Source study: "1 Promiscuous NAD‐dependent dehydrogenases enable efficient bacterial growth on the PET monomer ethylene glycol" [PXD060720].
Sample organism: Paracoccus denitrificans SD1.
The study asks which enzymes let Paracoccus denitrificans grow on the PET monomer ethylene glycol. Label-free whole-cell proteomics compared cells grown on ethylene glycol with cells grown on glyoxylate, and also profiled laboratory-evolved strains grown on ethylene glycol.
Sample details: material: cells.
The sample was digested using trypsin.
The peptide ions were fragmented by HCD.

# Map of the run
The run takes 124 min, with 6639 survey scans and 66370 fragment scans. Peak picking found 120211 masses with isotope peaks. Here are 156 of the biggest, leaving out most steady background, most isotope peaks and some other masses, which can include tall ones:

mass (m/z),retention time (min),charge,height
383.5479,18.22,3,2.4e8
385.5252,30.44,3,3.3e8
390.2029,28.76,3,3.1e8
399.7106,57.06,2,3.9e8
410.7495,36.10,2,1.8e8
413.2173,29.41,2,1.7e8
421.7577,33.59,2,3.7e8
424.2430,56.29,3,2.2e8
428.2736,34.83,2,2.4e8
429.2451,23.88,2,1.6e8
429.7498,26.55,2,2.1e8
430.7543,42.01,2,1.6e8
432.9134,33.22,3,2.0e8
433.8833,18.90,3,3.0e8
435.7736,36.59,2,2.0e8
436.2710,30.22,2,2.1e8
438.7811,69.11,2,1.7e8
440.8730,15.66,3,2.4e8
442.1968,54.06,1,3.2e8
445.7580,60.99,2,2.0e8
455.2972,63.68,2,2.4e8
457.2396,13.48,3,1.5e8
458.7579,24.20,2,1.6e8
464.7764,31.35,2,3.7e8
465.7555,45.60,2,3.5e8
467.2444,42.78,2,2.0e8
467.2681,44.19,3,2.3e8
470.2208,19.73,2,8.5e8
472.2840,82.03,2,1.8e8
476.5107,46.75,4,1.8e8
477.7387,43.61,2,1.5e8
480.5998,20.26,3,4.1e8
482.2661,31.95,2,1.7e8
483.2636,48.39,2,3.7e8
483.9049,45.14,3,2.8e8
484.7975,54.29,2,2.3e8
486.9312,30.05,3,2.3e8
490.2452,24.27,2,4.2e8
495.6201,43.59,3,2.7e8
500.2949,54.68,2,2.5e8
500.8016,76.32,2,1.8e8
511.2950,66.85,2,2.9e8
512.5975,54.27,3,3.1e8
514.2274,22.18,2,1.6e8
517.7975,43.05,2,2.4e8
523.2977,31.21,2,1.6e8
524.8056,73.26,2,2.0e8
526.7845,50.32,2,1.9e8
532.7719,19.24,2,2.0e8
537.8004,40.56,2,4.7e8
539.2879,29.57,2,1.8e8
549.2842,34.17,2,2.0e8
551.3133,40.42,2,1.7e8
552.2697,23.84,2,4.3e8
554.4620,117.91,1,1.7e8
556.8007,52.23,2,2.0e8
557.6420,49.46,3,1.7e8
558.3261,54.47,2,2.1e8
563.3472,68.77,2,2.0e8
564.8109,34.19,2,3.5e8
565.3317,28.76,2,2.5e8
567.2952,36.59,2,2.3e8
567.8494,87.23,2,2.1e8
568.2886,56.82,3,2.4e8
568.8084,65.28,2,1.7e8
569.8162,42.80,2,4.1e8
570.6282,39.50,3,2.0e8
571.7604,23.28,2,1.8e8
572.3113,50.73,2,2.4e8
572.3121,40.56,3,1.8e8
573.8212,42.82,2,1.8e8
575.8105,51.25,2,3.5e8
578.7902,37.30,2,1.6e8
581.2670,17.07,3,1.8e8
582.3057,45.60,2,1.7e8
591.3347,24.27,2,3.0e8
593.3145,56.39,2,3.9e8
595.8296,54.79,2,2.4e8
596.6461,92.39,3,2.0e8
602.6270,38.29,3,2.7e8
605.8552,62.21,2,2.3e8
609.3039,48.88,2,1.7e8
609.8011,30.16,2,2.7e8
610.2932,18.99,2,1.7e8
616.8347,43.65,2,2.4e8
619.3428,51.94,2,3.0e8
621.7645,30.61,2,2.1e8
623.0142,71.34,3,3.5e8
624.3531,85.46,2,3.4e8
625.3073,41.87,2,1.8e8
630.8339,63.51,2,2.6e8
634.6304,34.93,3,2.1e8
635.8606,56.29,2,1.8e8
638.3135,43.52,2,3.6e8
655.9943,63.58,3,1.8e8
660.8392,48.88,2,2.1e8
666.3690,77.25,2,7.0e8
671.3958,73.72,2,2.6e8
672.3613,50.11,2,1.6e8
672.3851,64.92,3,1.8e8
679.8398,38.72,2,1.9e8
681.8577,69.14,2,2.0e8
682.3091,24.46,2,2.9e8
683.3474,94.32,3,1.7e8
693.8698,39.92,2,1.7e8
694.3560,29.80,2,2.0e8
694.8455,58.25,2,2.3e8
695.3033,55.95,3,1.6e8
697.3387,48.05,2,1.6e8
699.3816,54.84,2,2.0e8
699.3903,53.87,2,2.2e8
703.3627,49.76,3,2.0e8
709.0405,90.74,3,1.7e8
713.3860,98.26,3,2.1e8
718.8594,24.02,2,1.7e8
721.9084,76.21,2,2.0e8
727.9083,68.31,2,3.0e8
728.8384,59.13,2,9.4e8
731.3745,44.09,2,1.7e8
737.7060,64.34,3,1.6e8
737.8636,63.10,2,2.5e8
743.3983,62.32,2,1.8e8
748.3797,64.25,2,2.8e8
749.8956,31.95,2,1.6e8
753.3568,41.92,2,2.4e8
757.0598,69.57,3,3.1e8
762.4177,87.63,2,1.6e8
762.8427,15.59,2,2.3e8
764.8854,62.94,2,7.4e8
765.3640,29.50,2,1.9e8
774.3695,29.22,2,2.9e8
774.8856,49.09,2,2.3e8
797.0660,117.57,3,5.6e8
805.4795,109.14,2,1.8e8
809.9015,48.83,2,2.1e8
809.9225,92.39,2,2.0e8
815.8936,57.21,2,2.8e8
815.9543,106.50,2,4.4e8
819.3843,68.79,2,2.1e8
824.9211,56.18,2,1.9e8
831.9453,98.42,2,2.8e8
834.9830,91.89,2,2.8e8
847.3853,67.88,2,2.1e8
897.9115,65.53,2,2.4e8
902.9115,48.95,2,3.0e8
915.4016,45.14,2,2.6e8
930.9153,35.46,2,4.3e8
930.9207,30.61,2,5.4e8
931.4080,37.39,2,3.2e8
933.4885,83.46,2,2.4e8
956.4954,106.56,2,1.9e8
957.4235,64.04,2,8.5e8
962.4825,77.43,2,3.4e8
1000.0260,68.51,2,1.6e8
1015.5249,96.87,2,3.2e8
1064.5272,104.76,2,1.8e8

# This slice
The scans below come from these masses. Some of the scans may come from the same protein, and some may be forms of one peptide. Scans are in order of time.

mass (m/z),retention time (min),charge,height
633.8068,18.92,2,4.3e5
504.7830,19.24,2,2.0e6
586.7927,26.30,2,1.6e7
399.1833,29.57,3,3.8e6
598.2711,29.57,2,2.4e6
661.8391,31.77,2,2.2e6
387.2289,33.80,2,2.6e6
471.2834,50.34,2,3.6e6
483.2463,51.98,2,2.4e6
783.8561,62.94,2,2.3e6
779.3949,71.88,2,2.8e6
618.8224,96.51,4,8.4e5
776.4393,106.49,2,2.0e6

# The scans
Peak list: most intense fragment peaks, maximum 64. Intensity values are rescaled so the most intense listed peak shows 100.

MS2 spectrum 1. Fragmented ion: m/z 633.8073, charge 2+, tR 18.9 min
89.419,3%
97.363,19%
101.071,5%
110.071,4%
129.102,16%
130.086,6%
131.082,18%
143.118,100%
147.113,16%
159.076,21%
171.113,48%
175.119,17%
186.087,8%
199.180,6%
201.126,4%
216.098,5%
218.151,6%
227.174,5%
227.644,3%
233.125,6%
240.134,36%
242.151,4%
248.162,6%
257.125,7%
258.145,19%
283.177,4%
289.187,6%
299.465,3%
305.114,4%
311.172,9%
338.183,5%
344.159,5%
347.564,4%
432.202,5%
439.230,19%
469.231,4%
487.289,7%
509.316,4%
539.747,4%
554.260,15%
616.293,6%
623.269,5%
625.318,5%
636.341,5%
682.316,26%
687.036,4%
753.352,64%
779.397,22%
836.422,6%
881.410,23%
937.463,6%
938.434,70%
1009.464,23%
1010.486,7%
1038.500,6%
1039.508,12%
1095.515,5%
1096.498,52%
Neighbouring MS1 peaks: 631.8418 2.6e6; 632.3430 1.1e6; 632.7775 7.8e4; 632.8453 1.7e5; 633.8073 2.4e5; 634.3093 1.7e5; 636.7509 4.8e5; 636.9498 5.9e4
Candidate sequences: no peptide assigned

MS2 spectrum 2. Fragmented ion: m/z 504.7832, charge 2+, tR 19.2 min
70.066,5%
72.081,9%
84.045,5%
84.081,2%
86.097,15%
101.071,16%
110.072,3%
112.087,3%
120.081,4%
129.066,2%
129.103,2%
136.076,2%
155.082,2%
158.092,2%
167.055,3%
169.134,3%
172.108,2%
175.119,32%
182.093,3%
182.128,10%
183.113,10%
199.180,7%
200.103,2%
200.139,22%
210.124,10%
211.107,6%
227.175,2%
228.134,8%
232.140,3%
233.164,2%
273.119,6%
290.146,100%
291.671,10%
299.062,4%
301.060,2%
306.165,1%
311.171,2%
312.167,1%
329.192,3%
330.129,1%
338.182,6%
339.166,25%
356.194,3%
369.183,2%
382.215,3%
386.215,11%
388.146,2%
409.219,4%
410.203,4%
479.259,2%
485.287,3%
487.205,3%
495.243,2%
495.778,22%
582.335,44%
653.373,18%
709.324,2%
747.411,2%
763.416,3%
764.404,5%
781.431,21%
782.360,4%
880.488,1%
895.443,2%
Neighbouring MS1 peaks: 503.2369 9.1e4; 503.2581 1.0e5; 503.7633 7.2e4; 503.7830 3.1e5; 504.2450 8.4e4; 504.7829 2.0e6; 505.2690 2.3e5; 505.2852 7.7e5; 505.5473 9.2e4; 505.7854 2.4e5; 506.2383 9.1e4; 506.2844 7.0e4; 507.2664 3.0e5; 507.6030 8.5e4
Candidate sequences: {"QVQAPVGPGR": "99%"}
Source protein: Methyltransferase type 11 (Pden_3814, A1B8N6)
Annotated peaks:
70.066,5% [P immonium]
72.081,9% [V immonium]
84.045,5% [Q-NH3 immonium]
84.081,2% [?]
86.097,15% [?]
101.071,16% [a1]
110.072,3% [?]
112.087,3% [R-NH3 immonium]
120.081,4% [?]
129.066,2% [?]
129.103,2% [?]
136.076,2% [?]
155.082,2% [internal-GP]
158.092,2% [y1-NH3]
167.055,3% [?]
169.134,3% [?]
172.108,2% [internal-QA-CO]
175.119,32% [y1]
182.093,3% [?]
182.128,10% [?]
183.113,10% [?]
199.180,7% [?]
200.103,2% [internal-QA]
200.139,22% [a2]
210.124,10% [b2-H2O]
211.107,6% [b2-NH3]
227.175,2% [?]
228.134,8% [b2]
232.140,3% [y2]
233.164,2% [?]
273.119,6% [?]
290.146,100% [?]
291.671,10% [y6++]
299.062,4% [?]
301.060,2% [?]
306.165,1% [?]
311.171,2% [internal-VGPG]
312.167,1% [y3-NH3]
329.192,3% [y3]
330.129,1% [?]
338.182,6% [b3-H2O]
339.166,25% [b3-NH3]
356.194,3% [b3]
369.183,2% [y4-NH3]
382.215,3% [?]
386.215,11% [y4]
388.146,2% [?]
409.219,4% [b4-H2O]
410.203,4% [b4-NH3]
479.259,2% [?]
485.287,3% [y5]
487.205,3% [?]
495.243,2% [?]
495.778,22% [p-H2O++]
582.335,44% [y6]
653.373,18% [y7]
709.324,2% [?]
747.411,2% [?]
763.416,3% [?]
764.404,5% [y8-NH3]
781.431,21% [y8]
782.360,4% [?]
880.488,1% [?]
895.443,2% [?]

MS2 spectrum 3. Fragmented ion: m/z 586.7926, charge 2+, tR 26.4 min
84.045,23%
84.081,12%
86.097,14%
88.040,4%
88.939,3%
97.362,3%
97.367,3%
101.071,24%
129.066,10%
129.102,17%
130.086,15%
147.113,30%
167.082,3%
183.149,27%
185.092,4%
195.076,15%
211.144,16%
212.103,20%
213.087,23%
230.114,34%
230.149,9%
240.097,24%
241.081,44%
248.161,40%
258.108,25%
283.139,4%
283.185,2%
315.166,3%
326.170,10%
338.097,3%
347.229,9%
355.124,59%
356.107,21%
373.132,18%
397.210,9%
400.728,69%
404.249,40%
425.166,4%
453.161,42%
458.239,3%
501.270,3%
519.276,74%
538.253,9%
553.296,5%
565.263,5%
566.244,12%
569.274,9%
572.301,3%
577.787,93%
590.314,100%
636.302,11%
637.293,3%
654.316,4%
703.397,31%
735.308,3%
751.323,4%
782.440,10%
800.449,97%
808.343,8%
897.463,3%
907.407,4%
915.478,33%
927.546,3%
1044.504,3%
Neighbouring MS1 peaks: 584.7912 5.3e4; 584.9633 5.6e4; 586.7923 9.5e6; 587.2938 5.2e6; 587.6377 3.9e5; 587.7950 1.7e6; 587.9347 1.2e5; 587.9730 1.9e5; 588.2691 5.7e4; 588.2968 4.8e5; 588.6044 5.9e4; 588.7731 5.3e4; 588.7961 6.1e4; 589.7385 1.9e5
Candidate sequences: not identified

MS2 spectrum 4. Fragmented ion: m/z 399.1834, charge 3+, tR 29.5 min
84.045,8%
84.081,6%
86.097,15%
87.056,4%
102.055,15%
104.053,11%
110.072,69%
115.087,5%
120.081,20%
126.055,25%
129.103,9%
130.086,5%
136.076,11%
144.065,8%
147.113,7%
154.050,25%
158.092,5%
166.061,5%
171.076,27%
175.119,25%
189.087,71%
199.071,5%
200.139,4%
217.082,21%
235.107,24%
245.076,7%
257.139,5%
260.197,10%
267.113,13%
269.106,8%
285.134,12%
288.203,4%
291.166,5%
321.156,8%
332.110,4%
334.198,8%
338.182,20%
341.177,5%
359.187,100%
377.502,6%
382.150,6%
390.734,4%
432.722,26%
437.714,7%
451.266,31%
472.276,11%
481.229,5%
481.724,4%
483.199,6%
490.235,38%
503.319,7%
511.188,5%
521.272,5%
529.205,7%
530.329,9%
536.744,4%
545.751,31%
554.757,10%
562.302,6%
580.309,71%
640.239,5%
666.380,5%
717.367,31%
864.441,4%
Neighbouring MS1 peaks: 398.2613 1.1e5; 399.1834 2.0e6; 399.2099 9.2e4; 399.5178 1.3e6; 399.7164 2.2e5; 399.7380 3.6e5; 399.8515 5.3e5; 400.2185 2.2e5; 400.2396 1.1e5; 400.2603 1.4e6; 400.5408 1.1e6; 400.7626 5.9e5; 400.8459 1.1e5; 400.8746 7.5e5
Candidate sequences: {"SEDFHEIYR": "99%"}
Source protein: Glutamate synthase (NADPH) small subunit (Pden_0490, A1AZA8)
Annotated peaks:
84.045,8% [E-H2O immonium]
84.081,6% [?]
86.097,15% [L/I immonium]
87.056,4% [?]
102.055,15% [E immonium]
104.053,11% [?]
110.072,69% [H immonium]
115.087,5% [?]
120.081,20% [F immonium]
126.055,25% [?]
129.103,9% [?]
130.086,5% [?]
136.076,11% [Y immonium]
144.065,8% [?]
147.113,7% [?]
154.050,25% [?]
158.092,5% [y1-NH3]
166.061,5% [?]
171.076,27% [?]
175.119,25% [y1]
189.087,71% [a2]
199.071,5% [b2-H2O]
200.139,4% [?]
217.082,21% [b2]
235.107,24% [?]
245.076,7% [internal-ED]
257.139,5% [internal-FH-CO]
260.197,10% [?]
267.113,13% [?]
269.106,8% [?]
285.134,12% [internal-FH]
288.203,4% [?]
291.166,5% [?]
321.156,8% [y2-NH3]
332.110,4% [b3]
334.198,8% [?]
338.182,20% [y2]
341.177,5% [?]
359.187,100% [y5++]
377.502,6% [?]
382.150,6% [?]
390.734,4% [?]
432.722,26% [y6++]
437.714,7% [?]
451.266,31% [y3]
472.276,11% [?]
481.229,5% [y7-H2O++]
481.724,4% [y7-NH3++]
483.199,6% [?]
490.235,38% [y7++]
503.319,7% [?]
511.188,5% [?]
521.272,5% [?]
529.205,7% [internal-EDFH]
530.329,9% [?]
536.744,4% [?]
545.751,31% [y8-H2O++]
554.757,10% [y8++]
562.302,6% [y4-H2O]
580.309,71% [y4]
640.239,5% [?]
666.380,5% [?]
717.367,31% [y5]
864.441,4% [y6]

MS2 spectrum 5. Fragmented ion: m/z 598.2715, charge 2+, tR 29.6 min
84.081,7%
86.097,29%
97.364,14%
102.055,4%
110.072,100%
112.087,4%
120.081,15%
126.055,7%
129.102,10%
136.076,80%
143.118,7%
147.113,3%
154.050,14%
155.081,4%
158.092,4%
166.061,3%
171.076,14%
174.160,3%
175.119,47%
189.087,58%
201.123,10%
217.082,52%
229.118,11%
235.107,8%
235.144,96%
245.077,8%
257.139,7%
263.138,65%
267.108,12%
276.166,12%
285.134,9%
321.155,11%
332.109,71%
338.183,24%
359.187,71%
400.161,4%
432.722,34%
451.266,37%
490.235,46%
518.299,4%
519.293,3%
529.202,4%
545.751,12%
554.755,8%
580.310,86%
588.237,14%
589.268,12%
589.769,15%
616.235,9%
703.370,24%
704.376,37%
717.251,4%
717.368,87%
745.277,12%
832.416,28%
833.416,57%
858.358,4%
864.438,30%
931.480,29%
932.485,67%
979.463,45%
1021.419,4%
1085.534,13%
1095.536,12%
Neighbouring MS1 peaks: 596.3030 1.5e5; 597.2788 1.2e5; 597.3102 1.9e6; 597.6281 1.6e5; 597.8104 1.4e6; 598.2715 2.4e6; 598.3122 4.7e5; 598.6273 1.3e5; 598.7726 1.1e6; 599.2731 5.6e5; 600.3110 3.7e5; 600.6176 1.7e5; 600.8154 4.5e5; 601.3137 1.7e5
Same neutral mass as scan 4, in a different charge state and at about the same time. Shared peaks include scan 4's y3, y4, y5, y5++, y6, y6++, y7++ and y8++.
Candidate sequences: {"SEDFHEIYR": "99%"}
Source protein: Glutamate synthase (NADPH) small subunit (Pden_0490, A1AZA8)
Annotated peaks:
84.081,7% [?]
86.097,29% [L/I immonium]
97.364,14% [?]
102.055,4% [E immonium]
110.072,100% [H immonium]
112.087,4% [R-NH3 immonium]
120.081,15% [F immonium]
126.055,7% [?]
129.102,10% [?]
136.076,80% [Y immonium]
143.118,7% [?]
147.113,3% [?]
154.050,14% [?]
155.081,4% [?]
158.092,4% [y1-NH3]
166.061,3% [?]
171.076,14% [?]
174.160,3% [?]
175.119,47% [y1]
189.087,58% [a2]
201.123,10% [?]
217.082,52% [b2]
229.118,11% [?]
235.107,8% [?]
235.144,96% [?]
245.077,8% [internal-ED]
257.139,7% [internal-FH-CO]
263.138,65% [?]
267.108,12% [internal-HE]
276.166,12% [?]
285.134,9% [internal-FH]
321.155,11% [y2-NH3]
332.109,71% [b3]
338.183,24% [y2]
359.187,71% [y5++]
400.161,4% [internal-DFH]
432.722,34% [y6++]
451.266,37% [y3]
490.235,46% [y7++]
518.299,4% [?]
519.293,3% [?]
529.202,4% [internal-EDFH]
545.751,12% [y8-H2O++]
554.755,8% [y8++]
580.310,86% [y4]
588.237,14% [a5]
589.268,12% [p-H2O++]
589.769,15% [p-H2O++ isotope]
616.235,9% [b5]
703.370,24% [?]
704.376,37% [?]
717.251,4% [?]
717.368,87% [y5]
745.277,12% [b6]
832.416,28% [?]
833.416,57% [?]
858.358,4% [b7]
864.438,30% [y6]
931.480,29% [?]
932.485,67% [?]
979.463,45% [y7]
1021.419,4% [b8]
1085.534,13% [?]
1095.536,12% [?]

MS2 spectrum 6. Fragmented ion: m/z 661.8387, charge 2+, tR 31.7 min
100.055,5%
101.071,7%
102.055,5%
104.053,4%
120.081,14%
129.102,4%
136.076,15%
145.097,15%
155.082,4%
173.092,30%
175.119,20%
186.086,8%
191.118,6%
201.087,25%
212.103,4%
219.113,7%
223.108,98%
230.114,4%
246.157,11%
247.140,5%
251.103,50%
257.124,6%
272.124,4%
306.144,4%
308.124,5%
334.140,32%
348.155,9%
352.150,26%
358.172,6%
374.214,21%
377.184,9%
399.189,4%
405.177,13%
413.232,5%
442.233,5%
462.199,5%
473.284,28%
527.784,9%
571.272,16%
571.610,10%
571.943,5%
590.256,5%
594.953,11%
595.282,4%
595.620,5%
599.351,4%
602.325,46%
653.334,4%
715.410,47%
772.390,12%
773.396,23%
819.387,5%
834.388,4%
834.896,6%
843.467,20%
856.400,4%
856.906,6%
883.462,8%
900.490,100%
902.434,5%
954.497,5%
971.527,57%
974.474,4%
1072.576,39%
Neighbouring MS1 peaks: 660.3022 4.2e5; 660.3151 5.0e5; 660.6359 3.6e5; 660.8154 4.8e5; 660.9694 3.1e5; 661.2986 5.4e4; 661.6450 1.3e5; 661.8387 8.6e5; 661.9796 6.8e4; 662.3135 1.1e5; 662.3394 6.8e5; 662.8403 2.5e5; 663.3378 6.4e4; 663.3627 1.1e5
Candidate sequences: {"SYTAGQLEVQAR": "99%"}
Source protein: Methyltransferase type 11 (Pden_3814, A1B8N6)
Annotated peaks:
100.055,5% [?]
101.071,7% [Q immonium]
102.055,5% [E immonium]
104.053,4% [?]
120.081,14% [?]
129.102,4% [?]
136.076,15% [Y immonium]
145.097,15% [internal-TA-CO]
155.082,4% [internal-TA-H2O]
173.092,30% [internal-TA]
175.119,20% [y1]
186.086,8% [internal-GQ]
191.118,6% [?]
201.087,25% [?]
212.103,4% [internal-TAG-H2O]
219.113,7% [?]
223.108,98% [a2]
230.114,4% [internal-TAG]
246.157,11% [y2]
247.140,5% [?]
251.103,50% [b2]
257.124,6% [internal-AGQ]
272.124,4% [?]
306.144,4% [?]
308.124,5% [?]
334.140,32% [b3-H2O]
348.155,9% [?]
352.150,26% [b3]
358.172,6% [internal-TAGQ]
374.214,21% [y3]
377.184,9% [?]
399.189,4% [?]
405.177,13% [b4-H2O]
413.232,5% [y7-H2O++]
442.233,5% [y8-NH3++]
462.199,5% [b5-H2O]
473.284,28% [y4]
527.784,9% [y10-H2O++]
571.272,16% [?]
571.610,10% [?]
571.943,5% [?]
590.256,5% [b6-H2O]
594.953,11% [?]
595.282,4% [?]
595.620,5% [?]
599.351,4% [?]
602.325,46% [y5]
653.334,4% [?]
715.410,47% [y6]
772.390,12% [?]
773.396,23% [?]
819.387,5% [?]
834.388,4% [?]
834.896,6% [?]
843.467,20% [y7]
856.400,4% [?]
856.906,6% [?]
883.462,8% [y8-NH3]
900.490,100% [y8]
902.434,5% [?]
954.497,5% [y9-NH3]
971.527,57% [y9]
974.474,4% [?]
1072.576,39% [y10]

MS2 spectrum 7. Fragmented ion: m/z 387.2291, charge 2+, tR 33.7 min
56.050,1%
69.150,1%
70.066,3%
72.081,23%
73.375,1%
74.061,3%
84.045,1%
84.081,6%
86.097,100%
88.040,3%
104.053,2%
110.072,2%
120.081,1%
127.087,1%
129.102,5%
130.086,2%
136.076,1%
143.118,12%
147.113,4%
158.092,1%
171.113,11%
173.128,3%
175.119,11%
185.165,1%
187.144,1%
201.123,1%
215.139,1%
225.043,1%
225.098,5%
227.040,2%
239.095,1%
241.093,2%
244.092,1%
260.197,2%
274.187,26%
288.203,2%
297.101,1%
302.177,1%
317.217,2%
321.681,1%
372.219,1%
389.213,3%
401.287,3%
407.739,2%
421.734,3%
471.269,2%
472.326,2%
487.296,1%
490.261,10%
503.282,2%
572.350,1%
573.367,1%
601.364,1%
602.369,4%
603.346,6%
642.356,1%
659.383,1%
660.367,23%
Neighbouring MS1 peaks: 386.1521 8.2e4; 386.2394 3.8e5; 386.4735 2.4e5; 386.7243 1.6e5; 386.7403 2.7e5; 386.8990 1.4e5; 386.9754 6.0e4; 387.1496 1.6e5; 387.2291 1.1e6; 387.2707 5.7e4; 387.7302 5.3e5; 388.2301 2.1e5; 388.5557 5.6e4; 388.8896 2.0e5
Candidate sequences: {"LGLTDVR": "98%"}
Source protein: Adenosine 5'-phosphosulfate reductase (cysH, A1AZS4)
Annotated peaks:
56.050,1% [?]
69.150,1% [?]
70.066,3% [?]
72.081,23% [V immonium]
73.375,1% [?]
74.061,3% [T immonium]
84.045,1% [?]
84.081,6% [?]
86.097,100% [L/I immonium]
88.040,3% [D immonium]
104.053,2% [?]
110.072,2% [?]
120.081,1% [?]
127.087,1% [?]
129.102,5% [?]
130.086,2% [?]
136.076,1% [?]
143.118,12% [a2]
147.113,4% [?]
158.092,1% [y1-NH3]
171.113,11% [b2]
173.128,3% [?]
175.119,11% [y1]
185.165,1% [?]
187.144,1% [internal-LT-CO]
201.123,1% [?]
215.139,1% [internal-LT]
225.043,1% [?]
225.098,5% [?]
227.040,2% [?]
239.095,1% [?]
241.093,2% [?]
244.092,1% [?]
260.197,2% [?]
274.187,26% [y2]
288.203,2% [?]
297.101,1% [?]
302.177,1% [y5++]
317.217,2% [?]
321.681,1% [y6-H2O++]
372.219,1% [?]
389.213,3% [y3]
401.287,3% [?]
407.739,2% [?]
421.734,3% [?]
471.269,2% [?]
472.326,2% [?]
487.296,1% [?]
490.261,10% [y4]
503.282,2% [?]
572.350,1% [?]
573.367,1% [?]
601.364,1% [?]
602.369,4% [?]
603.346,6% [y5]
642.356,1% [y6-H2O]
659.383,1% [?]
660.367,23% [y6]

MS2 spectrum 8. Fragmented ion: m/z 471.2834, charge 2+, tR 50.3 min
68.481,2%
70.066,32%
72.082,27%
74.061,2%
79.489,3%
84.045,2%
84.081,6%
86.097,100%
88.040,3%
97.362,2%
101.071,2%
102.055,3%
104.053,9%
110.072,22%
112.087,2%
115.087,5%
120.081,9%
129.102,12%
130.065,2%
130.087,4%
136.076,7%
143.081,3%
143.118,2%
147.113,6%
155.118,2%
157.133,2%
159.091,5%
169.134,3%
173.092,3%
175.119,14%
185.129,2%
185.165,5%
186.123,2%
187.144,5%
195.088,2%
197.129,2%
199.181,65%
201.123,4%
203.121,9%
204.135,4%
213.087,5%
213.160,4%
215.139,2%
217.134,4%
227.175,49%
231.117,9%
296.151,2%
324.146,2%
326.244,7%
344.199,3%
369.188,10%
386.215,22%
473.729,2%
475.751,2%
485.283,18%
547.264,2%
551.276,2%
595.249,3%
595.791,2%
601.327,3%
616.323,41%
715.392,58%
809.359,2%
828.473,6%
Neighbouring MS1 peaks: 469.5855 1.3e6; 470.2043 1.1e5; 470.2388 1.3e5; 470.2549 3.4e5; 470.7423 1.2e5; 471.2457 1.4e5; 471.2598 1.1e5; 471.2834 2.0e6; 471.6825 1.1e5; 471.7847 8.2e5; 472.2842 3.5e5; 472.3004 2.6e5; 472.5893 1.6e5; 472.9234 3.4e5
Candidate sequences: {"LLVMVPNR": "99%"}
Source protein: Methyltransferase type 11 (Pden_3814, A1B8N6)
Annotated peaks:
68.481,2% [?]
70.066,32% [P immonium]
72.082,27% [V immonium]
74.061,2% [?]
79.489,3% [?]
84.045,2% [?]
84.081,6% [?]
86.097,100% [L/I immonium]
88.040,3% [?]
97.362,2% [?]
101.071,2% [?]
102.055,3% [?]
104.053,9% [M immonium]
110.072,22% [?]
112.087,2% [R-NH3 immonium]
115.087,5% [?]
120.081,9% [?]
129.102,12% [?]
130.065,2% [?]
130.087,4% [?]
136.076,7% [?]
143.081,3% [?]
143.118,2% [?]
147.113,6% [?]
155.118,2% [?]
157.133,2% [?]
159.091,5% [?]
169.134,3% [internal-VP-CO]
173.092,3% [?]
175.119,14% [y1]
185.129,2% [?]
185.165,5% [internal-LV-CO]
186.123,2% [?]
187.144,5% [?]
195.088,2% [?]
197.129,2% [internal-VP]
199.181,65% [a2]
201.123,4% [?]
203.121,9% [internal-VM-CO]
204.135,4% [?]
213.087,5% [?]
213.160,4% [internal-LV]
215.139,2% [?]
217.134,4% [?]
227.175,49% [b2]
231.117,9% [internal-VM]
296.151,2% [?]
324.146,2% [?]
326.244,7% [b3]
344.199,3% [internal-LVM]
369.188,10% [y3-NH3]
386.215,22% [y3]
473.729,2% [?]
475.751,2% [?]
485.283,18% [y4]
547.264,2% [?]
551.276,2% [?]
595.249,3% [?]
595.791,2% [?]
601.327,3% [?]
616.323,41% [y5]
715.392,58% [y6]
809.359,2% [?]
828.473,6% [y7]

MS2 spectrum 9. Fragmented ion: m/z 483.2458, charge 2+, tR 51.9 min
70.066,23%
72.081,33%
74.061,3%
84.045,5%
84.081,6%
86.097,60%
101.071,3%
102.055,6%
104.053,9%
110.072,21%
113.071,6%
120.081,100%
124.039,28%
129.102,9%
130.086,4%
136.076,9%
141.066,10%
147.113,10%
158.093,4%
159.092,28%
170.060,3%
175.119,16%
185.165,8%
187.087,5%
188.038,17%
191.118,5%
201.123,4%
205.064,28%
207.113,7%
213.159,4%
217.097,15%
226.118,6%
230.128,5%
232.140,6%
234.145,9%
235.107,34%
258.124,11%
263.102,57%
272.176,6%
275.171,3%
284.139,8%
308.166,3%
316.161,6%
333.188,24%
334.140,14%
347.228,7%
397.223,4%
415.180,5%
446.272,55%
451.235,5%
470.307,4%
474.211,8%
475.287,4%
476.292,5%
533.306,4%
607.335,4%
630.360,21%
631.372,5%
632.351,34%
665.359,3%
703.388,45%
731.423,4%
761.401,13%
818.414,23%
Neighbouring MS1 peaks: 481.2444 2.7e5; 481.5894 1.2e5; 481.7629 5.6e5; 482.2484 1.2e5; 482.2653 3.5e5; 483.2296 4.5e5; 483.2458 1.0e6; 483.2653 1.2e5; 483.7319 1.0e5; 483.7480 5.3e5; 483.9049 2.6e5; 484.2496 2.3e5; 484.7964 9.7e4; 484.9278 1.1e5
Candidate sequences: {"FDAWITGR": "99%"}
Source protein: Adenosine 5'-phosphosulfate reductase (cysH, A1AZS4)
Annotated peaks:
70.066,23% [?]
72.081,33% [?]
74.061,3% [T immonium]
84.045,5% [?]
84.081,6% [?]
86.097,60% [L/I immonium]
101.071,3% [?]
102.055,6% [?]
104.053,9% [?]
110.072,21% [?]
113.071,6% [?]
120.081,100% [F immonium]
124.039,28% [?]
129.102,9% [?]
130.086,4% [?]
136.076,9% [?]
141.066,10% [?]
147.113,10% [?]
158.093,4% [y1-NH3]
159.092,28% [W immonium]
170.060,3% [?]
175.119,16% [y1]
185.165,8% [?]
187.087,5% [?]
188.038,17% [?]
191.118,5% [?]
201.123,4% [?]
205.064,28% [?]
207.113,7% [?]
213.159,4% [?]
217.097,15% [?]
226.118,6% [?]
230.128,5% [internal-AW-CO]
232.140,6% [y2]
234.145,9% [?]
235.107,34% [a2]
258.124,11% [internal-AW]
263.102,57% [b2]
272.176,6% [?]
275.171,3% [?]
284.139,8% [?]
308.166,3% [y5-NH3++]
316.161,6% [y3-NH3]
333.188,24% [y3]
334.140,14% [b3]
347.228,7% [?]
397.223,4% [?]
415.180,5% [?]
446.272,55% [y4]
451.235,5% [?]
470.307,4% [?]
474.211,8% [?]
475.287,4% [?]
476.292,5% [?]
533.306,4% [?]
607.335,4% [?]
630.360,21% [?]
631.372,5% [?]
632.351,34% [y5]
665.359,3% [?]
703.388,45% [y6]
731.423,4% [?]
761.401,13% [?]
818.414,23% [y7]
Probable second peptide in the scan: GM(ox)MPWISK (2+), giving 147.113 -> y1 | 205.064 -> b2 | 234.145 -> y2 | 347.228 -> y3 | 533.306 -> y4 | 630.360 -> y5 | 761.401 -> y6

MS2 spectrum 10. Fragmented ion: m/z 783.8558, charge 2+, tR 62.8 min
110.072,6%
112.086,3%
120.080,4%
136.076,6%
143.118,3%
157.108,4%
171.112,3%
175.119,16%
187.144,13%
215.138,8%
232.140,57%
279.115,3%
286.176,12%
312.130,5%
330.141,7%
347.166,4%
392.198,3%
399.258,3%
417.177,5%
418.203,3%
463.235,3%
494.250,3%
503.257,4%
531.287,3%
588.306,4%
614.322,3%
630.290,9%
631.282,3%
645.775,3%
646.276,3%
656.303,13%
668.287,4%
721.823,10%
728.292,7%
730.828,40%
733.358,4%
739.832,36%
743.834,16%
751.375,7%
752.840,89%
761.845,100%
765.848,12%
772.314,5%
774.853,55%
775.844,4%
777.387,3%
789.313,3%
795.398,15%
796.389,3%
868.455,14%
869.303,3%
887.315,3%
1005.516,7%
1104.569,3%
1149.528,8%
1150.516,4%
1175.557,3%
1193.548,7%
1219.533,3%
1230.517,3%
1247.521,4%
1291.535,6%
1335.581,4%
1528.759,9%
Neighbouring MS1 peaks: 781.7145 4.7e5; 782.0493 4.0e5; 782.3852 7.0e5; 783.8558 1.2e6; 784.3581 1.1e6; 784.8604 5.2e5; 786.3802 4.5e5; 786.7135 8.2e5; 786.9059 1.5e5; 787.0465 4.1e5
Candidate sequences: unknown

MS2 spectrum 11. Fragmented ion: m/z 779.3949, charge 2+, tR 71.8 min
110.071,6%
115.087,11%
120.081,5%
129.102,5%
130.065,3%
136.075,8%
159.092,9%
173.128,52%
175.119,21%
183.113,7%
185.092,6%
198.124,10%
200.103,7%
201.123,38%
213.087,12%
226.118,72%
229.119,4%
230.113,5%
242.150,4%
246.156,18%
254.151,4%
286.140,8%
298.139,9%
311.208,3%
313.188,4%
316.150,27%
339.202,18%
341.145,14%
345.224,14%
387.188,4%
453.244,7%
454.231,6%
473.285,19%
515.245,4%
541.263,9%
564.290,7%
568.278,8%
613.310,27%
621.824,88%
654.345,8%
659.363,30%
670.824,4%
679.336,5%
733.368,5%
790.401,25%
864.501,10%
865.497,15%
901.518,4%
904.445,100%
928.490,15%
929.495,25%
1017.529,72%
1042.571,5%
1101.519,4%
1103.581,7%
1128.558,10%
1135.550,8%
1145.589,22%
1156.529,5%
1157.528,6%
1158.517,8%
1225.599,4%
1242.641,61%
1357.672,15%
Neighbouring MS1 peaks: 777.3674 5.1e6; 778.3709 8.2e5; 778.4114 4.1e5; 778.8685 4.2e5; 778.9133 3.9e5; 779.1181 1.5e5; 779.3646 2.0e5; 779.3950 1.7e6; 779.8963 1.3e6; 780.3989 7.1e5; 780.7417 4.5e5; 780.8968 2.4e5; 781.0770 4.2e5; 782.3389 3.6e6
Candidate sequences: {"SLDPQINMWQVAR": "90%"}
Annotated peaks:
110.071,6% [?]
115.087,11% [?]
120.081,5% [?]
129.102,5% [?]
130.065,3% [?]
136.075,8% [?]
159.092,9% [W immonium]
173.128,52% [a2]
175.119,21% [y1]
183.113,7% [b2-H2O]
185.092,6% [internal-DP-CO]
198.124,10% [internal-PQ-CO]
200.103,7% [?]
201.123,38% [b2]
213.087,12% [internal-DP]
226.118,72% [internal-PQ]
229.119,4% [internal-LD]
230.113,5% [?]
242.150,4% [internal-QI]
246.156,18% [y2]
254.151,4% [?]
286.140,8% [?]
298.139,9% [b3-H2O]
311.208,3% [?]
313.188,4% [?]
316.150,27% [b3]
339.202,18% [internal-PQI]
341.145,14% [internal-DPQ]
345.224,14% [y3]
387.188,4% [y6-NH3++]
453.244,7% [internal-PQIN]
454.231,6% [internal-LDPQ]
473.285,19% [y4]
515.245,4% [?]
541.263,9% [b5]
564.290,7% [?]
568.278,8% [?]
613.310,27% [y10-NH3++]
621.824,88% [y10++]
654.345,8% [b6]
659.363,30% [y5]
670.824,4% [y11-NH3++]
679.336,5% [y11++]
733.368,5% [?]
790.401,25% [y6]
864.501,10% [?]
865.497,15% [?]
901.518,4% [?]
904.445,100% [y7]
928.490,15% [?]
929.495,25% [?]
1017.529,72% [y8]
1042.571,5% [?]
1101.519,4% [?]
1103.581,7% [?]
1128.558,10% [y9-NH3]
1135.550,8% [?]
1145.589,22% [y9]
1156.529,5% [?]
1157.528,6% [?]
1158.517,8% [?]
1225.599,4% [?]
1242.641,61% [y10]
1357.672,15% [y11]

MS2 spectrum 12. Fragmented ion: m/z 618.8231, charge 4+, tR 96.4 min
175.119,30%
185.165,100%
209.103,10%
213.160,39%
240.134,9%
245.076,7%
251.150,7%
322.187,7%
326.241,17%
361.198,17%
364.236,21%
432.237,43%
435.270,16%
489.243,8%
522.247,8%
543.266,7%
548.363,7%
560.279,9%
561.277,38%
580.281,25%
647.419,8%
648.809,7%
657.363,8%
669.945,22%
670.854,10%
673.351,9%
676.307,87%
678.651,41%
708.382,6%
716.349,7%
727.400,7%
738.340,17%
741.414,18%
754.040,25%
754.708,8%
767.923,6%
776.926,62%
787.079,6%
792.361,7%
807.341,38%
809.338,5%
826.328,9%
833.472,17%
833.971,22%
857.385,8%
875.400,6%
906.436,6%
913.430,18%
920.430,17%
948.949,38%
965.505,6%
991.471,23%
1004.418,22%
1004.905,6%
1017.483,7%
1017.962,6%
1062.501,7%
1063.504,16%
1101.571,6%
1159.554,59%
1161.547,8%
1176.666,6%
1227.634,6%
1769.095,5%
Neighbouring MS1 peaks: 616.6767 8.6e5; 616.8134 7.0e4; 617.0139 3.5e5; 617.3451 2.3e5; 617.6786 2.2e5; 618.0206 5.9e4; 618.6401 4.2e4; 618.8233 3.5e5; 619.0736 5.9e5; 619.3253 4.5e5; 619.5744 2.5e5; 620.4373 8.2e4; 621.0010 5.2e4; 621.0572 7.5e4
Candidate sequences: {"LVLLHALETADHPAALMDEAWR": "99%"}
Source protein: Methyltransferase type 11 (Pden_3814, A1B8N6)
Annotated peaks:
175.119,30% [y1]
185.165,100% [a2]
209.103,10% [internal-HA]
213.160,39% [b2]
240.134,9% [internal-PAA]
245.076,7% [internal-DE]
251.150,7% [internal-LH]
322.187,7% [internal-LHA]
326.241,17% [b3]
361.198,17% [y2]
364.236,21% [internal-LLH]
432.237,43% [y3]
435.270,16% [internal-LLHA]
489.243,8% [?]
522.247,8% [?]
543.266,7% [y4-H2O]
548.363,7% [?]
560.279,9% [?]
561.277,38% [y4]
580.281,25% [y10++]
647.419,8% [b6]
648.809,7% [y11++]
657.363,8% [b12++]
669.945,22% [?]
670.854,10% [?]
673.351,9% [?]
676.307,87% [y5]
678.651,41% [y18+++]
708.382,6% [?]
716.349,7% [y19+++]
727.400,7% [?]
738.340,17% [?]
741.414,18% [b14++]
754.040,25% [y20+++]
754.708,8% [?]
767.923,6% [b15-H2O++]
776.926,62% [b15++]
787.079,6% [y21+++]
792.361,7% [y14++]
807.341,38% [y6]
809.338,5% [?]
826.328,9% [?]
833.472,17% [b16++]
833.971,22% [b16++ isotope]
857.385,8% [?]
875.400,6% [?]
906.436,6% [?]
913.430,18% [y16++]
920.430,17% [y7]
948.949,38% [y17++]
965.505,6% [?]
991.471,23% [y8]
1004.418,22% [?]
1004.905,6% [?]
1017.483,7% [y18++]
1017.962,6% [?]
1062.501,7% [y9]
1063.504,16% [?]
1101.571,6% [?]
1159.554,59% [y10]
1161.547,8% [?]
1176.666,6% [b11]
1227.634,6% [?]
1769.095,5% [?]

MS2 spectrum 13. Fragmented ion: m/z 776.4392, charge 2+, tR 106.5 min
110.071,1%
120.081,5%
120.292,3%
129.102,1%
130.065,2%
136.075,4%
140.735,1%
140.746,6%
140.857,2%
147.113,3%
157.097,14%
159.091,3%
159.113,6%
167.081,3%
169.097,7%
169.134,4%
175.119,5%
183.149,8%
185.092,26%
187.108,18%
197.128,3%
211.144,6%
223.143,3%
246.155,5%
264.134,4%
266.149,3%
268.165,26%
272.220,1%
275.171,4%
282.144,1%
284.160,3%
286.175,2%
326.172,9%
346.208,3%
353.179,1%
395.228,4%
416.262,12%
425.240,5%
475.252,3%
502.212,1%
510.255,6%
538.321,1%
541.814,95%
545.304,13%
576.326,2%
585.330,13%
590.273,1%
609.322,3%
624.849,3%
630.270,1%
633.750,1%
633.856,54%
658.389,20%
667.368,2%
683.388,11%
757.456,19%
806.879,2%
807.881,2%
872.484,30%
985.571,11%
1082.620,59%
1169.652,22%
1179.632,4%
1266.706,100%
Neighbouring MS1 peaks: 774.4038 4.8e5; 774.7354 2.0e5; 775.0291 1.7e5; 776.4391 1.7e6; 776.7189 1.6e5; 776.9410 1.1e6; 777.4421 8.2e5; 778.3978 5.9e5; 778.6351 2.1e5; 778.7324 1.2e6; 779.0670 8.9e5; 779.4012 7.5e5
Candidate sequences: {"VSVPSPLDVLEGIAR": "99%"}
Source protein: Methyltransferase type 11 (Pden_3814, A1B8N6)
Annotated peaks:
110.071,1% [?]
120.081,5% [?]
120.292,3% [?]
129.102,1% [?]
130.065,2% [?]
136.075,4% [?]
140.735,1% [?]
140.746,6% [?]
140.857,2% [?]
147.113,3% [?]
157.097,14% [internal-PS-CO]
159.091,3% [?]
159.113,6% [a2]
167.081,3% [internal-PS-H2O]
169.097,7% [b2-H2O]
169.134,4% [internal-VP-CO]
175.119,5% [y1]
183.149,8% [internal-PL-CO]
185.092,26% [internal-PS]
187.108,18% [b2]
197.128,3% [internal-VP]
211.144,6% [internal-PL]
223.143,3% [?]
246.155,5% [y2]
264.134,4% [internal-PSP-H2O]
266.149,3% [internal-SVP-H2O]
268.165,26% [b3-H2O]
272.220,1% [?]
275.171,4% [?]
282.144,1% [internal-PSP]
284.160,3% [internal-SVP]
286.175,2% [b3]
326.172,9% [internal-PLD]
346.208,3% [?]
353.179,1% [?]
395.228,4% [internal-PSPL]
416.262,12% [y4]
425.240,5% [internal-PLDV]
475.252,3% [?]
502.212,1% [?]
510.255,6% [internal-PSPLD]
538.321,1% [internal-PLDVL]
541.814,95% [y10++]
545.304,13% [y5]
576.326,2% [y11-H2O++]
585.330,13% [y11++]
590.273,1% [?]
609.322,3% [internal-PSPLDV]
624.849,3% [y12-H2O++]
630.270,1% [?]
633.750,1% [?]
633.856,54% [y12++]
658.389,20% [y6]
667.368,2% [internal-PLDVLE]
683.388,11% [y13++]
757.456,19% [y7]
806.879,2% [?]
807.881,2% [?]
872.484,30% [y8]
985.571,11% [y9]
1082.620,59% [y10]
1169.652,22% [y11]
1179.632,4% [?]
1266.706,100% [y12]

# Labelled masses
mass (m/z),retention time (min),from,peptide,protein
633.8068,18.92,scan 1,unknown,-
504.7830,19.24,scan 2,QVQAPVGPGR,Methyltransferase type 11 (A1B8N6)
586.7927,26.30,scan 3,unknown,-
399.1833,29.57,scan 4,SEDFHEIYR,Glutamate synthase (NADPH) small subunit (A1AZA8)
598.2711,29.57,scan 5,SEDFHEIYR,Glutamate synthase (NADPH) small subunit (A1AZA8)
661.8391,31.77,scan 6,SYTAGQLEVQAR,Methyltransferase type 11 (A1B8N6)
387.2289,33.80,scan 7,LGLTDVR,cysH
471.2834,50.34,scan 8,LLVMVPNR,Methyltransferase type 11 (A1B8N6)
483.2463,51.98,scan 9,FDAWITGR,cysH
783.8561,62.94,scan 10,unknown,-
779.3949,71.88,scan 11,SLDPQINMWQVAR,-
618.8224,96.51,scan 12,LVLLHALETADHPAALMDEAWR,Methyltransferase type 11 (A1B8N6)
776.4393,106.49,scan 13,VSVPSPLDVLEGIAR,Methyltransferase type 11 (A1B8N6)

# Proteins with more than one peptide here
- Scans 2, 6, 8, 12 and 13: 5 peptides of Methyltransferase type 11 (Pden_3814, A1B8N6). These scans cover residues 102-123, 131-138, 155-166, 219-228 and 230-244 of its 260 residues.
- Scans 7 and 9: 2 peptides of Adenosine 5'-phosphosulfate reductase (cysH, A1AZS4). These scans cover residues 87-93 and 135-142 of its 243 residues.